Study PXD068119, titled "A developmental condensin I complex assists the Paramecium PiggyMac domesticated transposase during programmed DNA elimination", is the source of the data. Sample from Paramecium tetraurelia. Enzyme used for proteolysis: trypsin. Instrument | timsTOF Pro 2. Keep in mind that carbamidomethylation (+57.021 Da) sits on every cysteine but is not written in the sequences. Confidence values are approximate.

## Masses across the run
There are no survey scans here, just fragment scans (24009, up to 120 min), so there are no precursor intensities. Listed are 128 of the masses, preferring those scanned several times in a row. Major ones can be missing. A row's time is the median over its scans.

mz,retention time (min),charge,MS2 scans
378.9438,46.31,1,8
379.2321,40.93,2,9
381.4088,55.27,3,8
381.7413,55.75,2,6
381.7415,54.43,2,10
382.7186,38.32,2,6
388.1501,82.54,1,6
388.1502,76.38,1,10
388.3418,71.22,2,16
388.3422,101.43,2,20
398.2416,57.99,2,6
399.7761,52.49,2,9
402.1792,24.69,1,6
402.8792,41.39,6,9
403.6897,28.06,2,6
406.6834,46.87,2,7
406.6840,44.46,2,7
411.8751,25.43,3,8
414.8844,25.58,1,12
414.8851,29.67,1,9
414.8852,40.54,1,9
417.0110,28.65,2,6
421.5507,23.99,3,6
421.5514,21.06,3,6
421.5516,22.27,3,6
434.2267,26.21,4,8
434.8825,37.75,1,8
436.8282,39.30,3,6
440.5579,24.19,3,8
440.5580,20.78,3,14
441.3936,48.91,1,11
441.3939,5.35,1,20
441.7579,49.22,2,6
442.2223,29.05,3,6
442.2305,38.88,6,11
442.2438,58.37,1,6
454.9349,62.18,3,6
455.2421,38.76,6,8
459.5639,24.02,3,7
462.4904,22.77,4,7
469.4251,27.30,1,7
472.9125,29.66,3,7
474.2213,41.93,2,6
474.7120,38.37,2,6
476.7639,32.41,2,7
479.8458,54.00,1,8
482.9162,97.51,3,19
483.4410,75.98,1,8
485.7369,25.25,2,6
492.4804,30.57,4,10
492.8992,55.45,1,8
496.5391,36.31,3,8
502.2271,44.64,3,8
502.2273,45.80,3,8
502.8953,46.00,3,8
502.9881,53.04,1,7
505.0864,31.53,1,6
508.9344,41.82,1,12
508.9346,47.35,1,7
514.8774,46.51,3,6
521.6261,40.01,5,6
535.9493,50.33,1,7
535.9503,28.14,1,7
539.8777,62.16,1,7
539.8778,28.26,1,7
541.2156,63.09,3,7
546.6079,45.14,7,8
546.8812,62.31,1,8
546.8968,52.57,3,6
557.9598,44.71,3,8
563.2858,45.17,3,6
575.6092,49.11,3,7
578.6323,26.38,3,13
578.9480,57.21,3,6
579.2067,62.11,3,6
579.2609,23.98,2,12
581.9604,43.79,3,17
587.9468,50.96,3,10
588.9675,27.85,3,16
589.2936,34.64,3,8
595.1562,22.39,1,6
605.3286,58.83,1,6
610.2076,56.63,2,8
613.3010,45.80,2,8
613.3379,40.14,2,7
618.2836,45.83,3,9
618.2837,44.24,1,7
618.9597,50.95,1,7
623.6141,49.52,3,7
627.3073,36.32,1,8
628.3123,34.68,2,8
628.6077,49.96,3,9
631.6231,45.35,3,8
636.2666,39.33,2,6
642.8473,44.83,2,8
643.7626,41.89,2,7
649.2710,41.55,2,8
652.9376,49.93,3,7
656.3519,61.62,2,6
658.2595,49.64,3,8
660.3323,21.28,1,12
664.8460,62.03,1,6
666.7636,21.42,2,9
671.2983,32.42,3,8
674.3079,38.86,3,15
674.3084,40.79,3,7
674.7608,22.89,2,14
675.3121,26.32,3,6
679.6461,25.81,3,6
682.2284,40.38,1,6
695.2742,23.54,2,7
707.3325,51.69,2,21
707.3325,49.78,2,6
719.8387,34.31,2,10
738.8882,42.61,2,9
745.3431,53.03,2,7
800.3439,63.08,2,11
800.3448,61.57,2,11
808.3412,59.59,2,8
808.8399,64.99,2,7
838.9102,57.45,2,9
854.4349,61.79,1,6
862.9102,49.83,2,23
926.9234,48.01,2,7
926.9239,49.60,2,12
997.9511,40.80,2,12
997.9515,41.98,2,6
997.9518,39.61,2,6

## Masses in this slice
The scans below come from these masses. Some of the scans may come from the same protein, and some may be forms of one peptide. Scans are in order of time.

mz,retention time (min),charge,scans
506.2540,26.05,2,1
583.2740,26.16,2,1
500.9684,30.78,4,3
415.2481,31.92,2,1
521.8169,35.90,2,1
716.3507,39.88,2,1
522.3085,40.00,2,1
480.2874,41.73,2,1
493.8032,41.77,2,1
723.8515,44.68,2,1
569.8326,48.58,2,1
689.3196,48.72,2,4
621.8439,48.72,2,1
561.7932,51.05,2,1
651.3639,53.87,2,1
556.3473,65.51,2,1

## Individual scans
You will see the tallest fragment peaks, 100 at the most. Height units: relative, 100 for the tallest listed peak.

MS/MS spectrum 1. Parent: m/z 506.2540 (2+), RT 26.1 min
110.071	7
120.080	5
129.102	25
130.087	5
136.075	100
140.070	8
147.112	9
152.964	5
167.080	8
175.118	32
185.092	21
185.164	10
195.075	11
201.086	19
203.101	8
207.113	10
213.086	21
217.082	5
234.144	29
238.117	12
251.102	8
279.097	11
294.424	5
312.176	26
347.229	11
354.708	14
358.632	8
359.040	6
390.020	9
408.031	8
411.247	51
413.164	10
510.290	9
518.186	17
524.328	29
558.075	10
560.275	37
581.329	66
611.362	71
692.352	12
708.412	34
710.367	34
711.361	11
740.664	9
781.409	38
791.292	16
Interpreted peaks: 147.112 -> y1 +K, 234.144 -> y2 +S, 347.229 -> y3 +L, 510.290 -> y4 +Y, 581.329 -> y5 +A, 710.367 -> y6 +E, 781.409 -> y7 +A, 129.102 -> y1-H2O, 130.087 -> y1-NH3, 692.352 -> y6-H2O, 213.086 -> b2-H2O, 413.164 -> b4-H2O, 203.101 -> a2, 136.075 -> imm(Y)
Putative peptide: ETAEAYLSK
Probability correct: 99%

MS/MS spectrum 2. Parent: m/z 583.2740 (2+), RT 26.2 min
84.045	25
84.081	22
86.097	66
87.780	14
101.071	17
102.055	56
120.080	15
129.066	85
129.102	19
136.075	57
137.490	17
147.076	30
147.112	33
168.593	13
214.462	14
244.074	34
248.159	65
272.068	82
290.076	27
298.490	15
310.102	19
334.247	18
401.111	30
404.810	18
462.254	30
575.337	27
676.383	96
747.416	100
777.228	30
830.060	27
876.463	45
Interpreted peaks: 147.112 -> y1 +K, 248.159 -> y2 +T, 462.254 -> y4 +DV, 575.337 -> y5 +I, 676.383 -> y6 +T, 747.416 -> y7 +A, 876.463 -> y8 +E, 290.076 -> b2 +EC, 129.102 -> y1-H2O, 272.068 -> b2-H2O, 401.111 -> b3-H2O, 102.055 -> a1, 84.045 -> imm(E-H2O), 84.081 -> imm(K-NH3), 86.097 -> imm(L/I)
Putative peptide: ECEATIDVTK
Probability correct: 99%

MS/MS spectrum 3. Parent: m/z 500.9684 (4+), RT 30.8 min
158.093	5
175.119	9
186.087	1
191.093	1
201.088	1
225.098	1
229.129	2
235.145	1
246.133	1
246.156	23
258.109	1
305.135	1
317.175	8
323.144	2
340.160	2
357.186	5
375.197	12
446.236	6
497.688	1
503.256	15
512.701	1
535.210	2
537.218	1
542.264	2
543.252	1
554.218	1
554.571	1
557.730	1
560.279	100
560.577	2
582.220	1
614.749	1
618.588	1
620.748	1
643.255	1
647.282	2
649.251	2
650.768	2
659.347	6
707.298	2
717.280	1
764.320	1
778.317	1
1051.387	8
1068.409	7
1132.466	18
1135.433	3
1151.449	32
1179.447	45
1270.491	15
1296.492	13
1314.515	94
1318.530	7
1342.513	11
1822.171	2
Interpreted peaks: no ion series assigned
Putative peptide: no confident match

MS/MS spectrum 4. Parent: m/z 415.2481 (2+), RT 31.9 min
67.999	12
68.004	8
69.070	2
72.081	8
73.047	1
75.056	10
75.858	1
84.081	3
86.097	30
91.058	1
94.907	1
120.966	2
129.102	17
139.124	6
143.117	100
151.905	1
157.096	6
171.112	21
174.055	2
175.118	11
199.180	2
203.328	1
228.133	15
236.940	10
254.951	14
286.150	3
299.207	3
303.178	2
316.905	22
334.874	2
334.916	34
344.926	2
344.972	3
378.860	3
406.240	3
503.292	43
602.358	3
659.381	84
Interpreted peaks: 175.118 -> y1 +R, 303.178 -> y2 +Q, 503.292 -> y4 +SL, 602.358 -> y5 +V, 659.381 -> y6 +G, 171.112 -> b2 +GI, 228.133 -> b3 +G, 286.150 -> y2-NH3, 143.117 -> a2, 406.240 -> precursor-H2O 2+, 129.102 -> int GV-CO, 157.096 -> int GV, 72.081 -> imm(V), 86.097 -> imm(L/I)
Putative peptide: GIGVSLQR
Probability correct: 98%

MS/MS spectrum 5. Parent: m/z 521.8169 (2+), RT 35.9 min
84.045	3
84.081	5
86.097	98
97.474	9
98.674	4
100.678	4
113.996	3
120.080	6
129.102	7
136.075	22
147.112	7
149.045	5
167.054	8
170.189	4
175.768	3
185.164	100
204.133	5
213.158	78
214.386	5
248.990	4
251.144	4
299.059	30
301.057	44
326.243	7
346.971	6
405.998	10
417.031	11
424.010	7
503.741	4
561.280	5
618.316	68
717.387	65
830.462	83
Interpreted peaks: 147.112 -> y1 +K, 204.133 -> y2 +G, 618.316 -> y7, 717.387 -> y8 +V, 830.462 -> y9 +I, 213.158 -> b2 +LV, 326.243 -> b3 +I, 129.102 -> y1-H2O, 185.164 -> a2, 84.081 -> imm(K-NH3), 86.097 -> imm(L/I)
Putative peptide: LVIVGNSGVGK
Probability correct: 80%

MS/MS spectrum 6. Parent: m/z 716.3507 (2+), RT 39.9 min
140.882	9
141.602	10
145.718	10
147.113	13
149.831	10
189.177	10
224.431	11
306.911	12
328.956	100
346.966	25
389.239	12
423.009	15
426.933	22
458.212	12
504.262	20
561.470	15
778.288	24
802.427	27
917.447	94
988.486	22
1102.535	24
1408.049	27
Interpreted peaks: 147.113 -> y1 +K, 389.239 -> y3 +EI, 504.262 -> y4 +D, 802.427 -> y7 +ANL, 917.447 -> y8 +D, 988.486 -> y9 +A, 1102.535 -> y10 +N
Putative peptide: LSENADANLDEIK
Probability correct: 99%

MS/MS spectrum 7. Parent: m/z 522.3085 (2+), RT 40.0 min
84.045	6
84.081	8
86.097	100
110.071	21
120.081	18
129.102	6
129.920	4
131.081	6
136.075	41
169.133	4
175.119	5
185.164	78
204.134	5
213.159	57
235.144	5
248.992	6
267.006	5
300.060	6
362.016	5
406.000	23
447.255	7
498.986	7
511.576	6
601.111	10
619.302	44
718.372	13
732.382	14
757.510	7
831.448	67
Interpreted peaks: 204.134 -> y2 +GK, 447.255 -> y5 +GSV, 619.302 -> y7 +GD, 718.372 -> y8 +V, 831.448 -> y9 +I, 213.159 -> b2 +LV, 129.102 -> y1-H2O, 185.164 -> a2, 84.081 -> imm(K-NH3), 86.097 -> imm(L/I)
Putative peptide: LVIVGDGSVGK
Probability correct: 40%
Close rivals: IVVLGDSGVGK (prob. 15%); LVVIGDGSVGK (prob. 15%); VIVLGDSGVGK (prob. 15%)

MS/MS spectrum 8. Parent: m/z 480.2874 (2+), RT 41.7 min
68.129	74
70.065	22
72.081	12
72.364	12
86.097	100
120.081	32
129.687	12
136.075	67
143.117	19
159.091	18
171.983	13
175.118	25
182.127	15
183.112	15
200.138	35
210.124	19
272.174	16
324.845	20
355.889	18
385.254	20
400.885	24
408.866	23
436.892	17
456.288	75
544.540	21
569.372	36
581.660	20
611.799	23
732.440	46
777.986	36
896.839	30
Interpreted peaks: 175.118 -> y1 +R, 385.254 -> y3 +PL, 456.288 -> y4 +A, 569.372 -> y5 +I, 732.440 -> y6 +Y, 210.124 -> b2-H2O, 200.138 -> a2, 70.065 -> imm(P), 72.081 -> imm(V), 86.097 -> imm(L/I), 136.075 -> imm(Y)
Putative peptide: QVYIAPLR
Probability correct: 95%

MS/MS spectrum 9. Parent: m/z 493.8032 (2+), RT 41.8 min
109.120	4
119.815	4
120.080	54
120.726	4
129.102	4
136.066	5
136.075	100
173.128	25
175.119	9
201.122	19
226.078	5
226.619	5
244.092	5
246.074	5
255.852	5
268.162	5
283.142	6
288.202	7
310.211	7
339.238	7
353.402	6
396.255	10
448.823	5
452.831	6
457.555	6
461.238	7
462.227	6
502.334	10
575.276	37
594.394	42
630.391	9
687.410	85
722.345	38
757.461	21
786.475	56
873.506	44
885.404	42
Interpreted peaks: 175.119 -> y1 +R, 288.202 -> y2 +I, 502.334 -> y4 +TI, 630.391 -> y5 +Q, 687.410 -> y6 +G, 786.475 -> y7 +V, 873.506 -> y8 +S, 201.122 -> b2 +LS, 173.128 -> a2
Putative peptide: LSVGQTIIR
Probability correct: 99%

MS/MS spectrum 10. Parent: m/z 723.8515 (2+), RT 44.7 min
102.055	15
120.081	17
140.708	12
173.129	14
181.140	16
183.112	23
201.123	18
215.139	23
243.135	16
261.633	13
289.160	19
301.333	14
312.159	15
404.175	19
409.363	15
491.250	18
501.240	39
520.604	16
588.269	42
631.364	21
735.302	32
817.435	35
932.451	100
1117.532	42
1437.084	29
Interpreted peaks: 631.364 -> y5, 817.435 -> y7 +AD, 932.451 -> y8 +D, 1117.532 -> y10 +NA, 201.123 -> b2 +LS, 183.112 -> b2-H2O, 173.129 -> a2, 215.139 -> int LE-CO, 243.135 -> int LE, 102.055 -> imm(E)
Putative peptide: LSENADADLEEIK
Probability correct: 90%

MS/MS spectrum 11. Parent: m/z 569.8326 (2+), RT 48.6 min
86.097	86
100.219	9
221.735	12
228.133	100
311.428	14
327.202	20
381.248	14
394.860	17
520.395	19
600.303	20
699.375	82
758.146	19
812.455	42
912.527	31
Interpreted peaks: 600.303 -> y5, 699.375 -> y6 +V, 812.455 -> y7 +I, 228.133 -> b2 +IN, 327.202 -> b3 +V, 86.097 -> imm(L/I)
Putative peptide: INVIVDNVPR
Probability correct: 85%

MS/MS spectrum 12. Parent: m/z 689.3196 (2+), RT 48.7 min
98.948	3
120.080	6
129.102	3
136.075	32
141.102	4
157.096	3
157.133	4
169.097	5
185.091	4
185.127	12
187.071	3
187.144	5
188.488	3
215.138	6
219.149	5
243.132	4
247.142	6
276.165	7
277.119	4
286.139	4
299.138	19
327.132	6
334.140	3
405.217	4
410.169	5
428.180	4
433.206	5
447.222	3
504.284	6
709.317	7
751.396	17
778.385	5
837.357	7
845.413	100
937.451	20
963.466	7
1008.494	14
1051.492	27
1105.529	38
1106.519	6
Interpreted peaks: 447.222 -> y4, 709.317 -> y6 +FD, 837.357 -> y7 +Q, 1051.492 -> y9 +TI, 327.132 -> b2 +YY, 428.180 -> b3 +T, 129.102 -> y1-H2O, 410.169 -> b3-H2O, 299.138 -> a2, 120.080 -> imm(F), 136.075 -> imm(Y)
Putative peptide: YYTIQFDNDAK
Probability correct: 75%

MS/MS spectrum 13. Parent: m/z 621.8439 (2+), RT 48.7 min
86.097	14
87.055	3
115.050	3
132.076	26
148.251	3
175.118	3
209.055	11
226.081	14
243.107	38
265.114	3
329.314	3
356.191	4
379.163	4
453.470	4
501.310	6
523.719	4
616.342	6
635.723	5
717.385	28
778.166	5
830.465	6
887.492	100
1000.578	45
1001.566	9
Interpreted peaks: 175.118 -> y1 +R, 501.310 -> y4 +NLV, 616.342 -> y5 +D, 717.385 -> y6 +T, 830.465 -> y7 +I, 887.492 -> y8 +G, 1000.578 -> y9 +L, 243.107 -> b2 +NQ, 356.191 -> b3 +L, 226.081 -> b2-NH3, 87.055 -> a1, 86.097 -> imm(L/I)
Putative peptide: NQLGITDNLVR
Probability correct: 99%

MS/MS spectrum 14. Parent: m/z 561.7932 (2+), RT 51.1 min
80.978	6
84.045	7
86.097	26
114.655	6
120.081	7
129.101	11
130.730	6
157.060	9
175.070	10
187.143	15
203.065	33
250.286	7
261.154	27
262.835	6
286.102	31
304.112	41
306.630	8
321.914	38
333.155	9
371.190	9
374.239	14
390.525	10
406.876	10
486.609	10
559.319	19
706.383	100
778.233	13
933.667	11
Interpreted peaks: 261.154 -> y2 +NK, 374.239 -> y3 +L, 559.319 -> y5 +NA, 706.383 -> y6 +F, 203.065 -> b2 +SD, 304.112 -> b3 +T, 129.101 -> y1-H2O, 286.102 -> b3-H2O, 175.070 -> a2, 333.155 -> int FNA, 86.097 -> imm(L/I), 120.081 -> imm(F)
Putative peptide: SDTLFNALNK
Probability correct: 99%

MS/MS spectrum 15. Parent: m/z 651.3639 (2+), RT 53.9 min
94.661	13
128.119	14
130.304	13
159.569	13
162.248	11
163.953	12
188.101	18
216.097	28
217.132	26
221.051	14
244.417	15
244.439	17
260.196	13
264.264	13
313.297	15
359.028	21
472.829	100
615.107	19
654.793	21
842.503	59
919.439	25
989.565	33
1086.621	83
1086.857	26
Interpreted peaks: 260.196 -> y2 +IK, 842.503 -> y8, 989.565 -> y9 +F, 1086.621 -> y10 +P, 216.097 -> b2 +NT, 188.101 -> a2
Putative peptide: NTPFGQANLVIK
Probability correct: 90%

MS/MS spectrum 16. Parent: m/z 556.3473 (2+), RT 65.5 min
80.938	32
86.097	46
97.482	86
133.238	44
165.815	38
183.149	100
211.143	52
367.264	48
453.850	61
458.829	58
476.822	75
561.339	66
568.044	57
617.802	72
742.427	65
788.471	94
Interpreted peaks: 561.339 -> y5, 788.471 -> y7 +LN, 211.143 -> b2 +IP, 183.149 -> a2, 86.097 -> imm(L/I)
Putative peptide: IPILNPVFAK
Probability correct: 90%

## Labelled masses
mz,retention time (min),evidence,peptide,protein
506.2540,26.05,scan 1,ETAEAYLSK,Hsp70Pt01
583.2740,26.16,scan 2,ECEATIDVTK,Uncharacterized protein (A0DFH1)
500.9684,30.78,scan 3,unknown,-
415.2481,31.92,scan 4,GIGVSLQR,60S ribosomal protein L21 (A0CC56)
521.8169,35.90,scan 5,LVIVGNSGVGK (uncertain),"Uncharacterized protein (A0CE74), if the peptide is right"
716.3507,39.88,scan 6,LSENADANLDEIK,Uncharacterized protein (A0DFH1)
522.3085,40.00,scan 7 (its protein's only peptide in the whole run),LVIVGDGSVGK (only a guess),"Uncharacterized protein (A0DH45), if the peptide is right (rests on one peptide)"
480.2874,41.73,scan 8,QVYIAPLR,RAP domain-containing protein (A0BZZ8)
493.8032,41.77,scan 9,LSVGQTIIR,pkg9-4
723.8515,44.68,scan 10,LSENADADLEEIK,a variant or close relative of Uncharacterized protein (A0DFH1)
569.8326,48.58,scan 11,INVIVDNVPR,pkg9-4
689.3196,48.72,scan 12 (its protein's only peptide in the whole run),YYTIQFDNDAK (uncertain),"a variant or close relative of Profilin (A0EH19), if the peptide is right (rests on one peptide)"
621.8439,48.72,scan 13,NQLGITDNLVR,cystathionine gamma-lyase (A0BJI2)
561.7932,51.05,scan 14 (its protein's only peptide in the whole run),SDTLFNALNK,Uncharacterized mitochondrial protein ORF11 (P15612) (rests on one peptide)
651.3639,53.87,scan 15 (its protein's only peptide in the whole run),NTPFGQANLVIK,F-actin-capping protein subunit alpha (A0CLJ6) (rests on one peptide)
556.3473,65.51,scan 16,IPILNPVFAK,acetyl-CoA C-acetyltransferase (A0EEK7)

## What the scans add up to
- Scans 2, 6 and 10: 3 peptides of Uncharacterized protein (GSPATT00016601001, A0DFH1) or of its close relatives.
- Scans 9 and 11: 2 peptides of cGMP-dependent protein kinase (pkg9-4, Q3SEP4). These scans cover residues 104-112 and 128-137 of its 779 residues.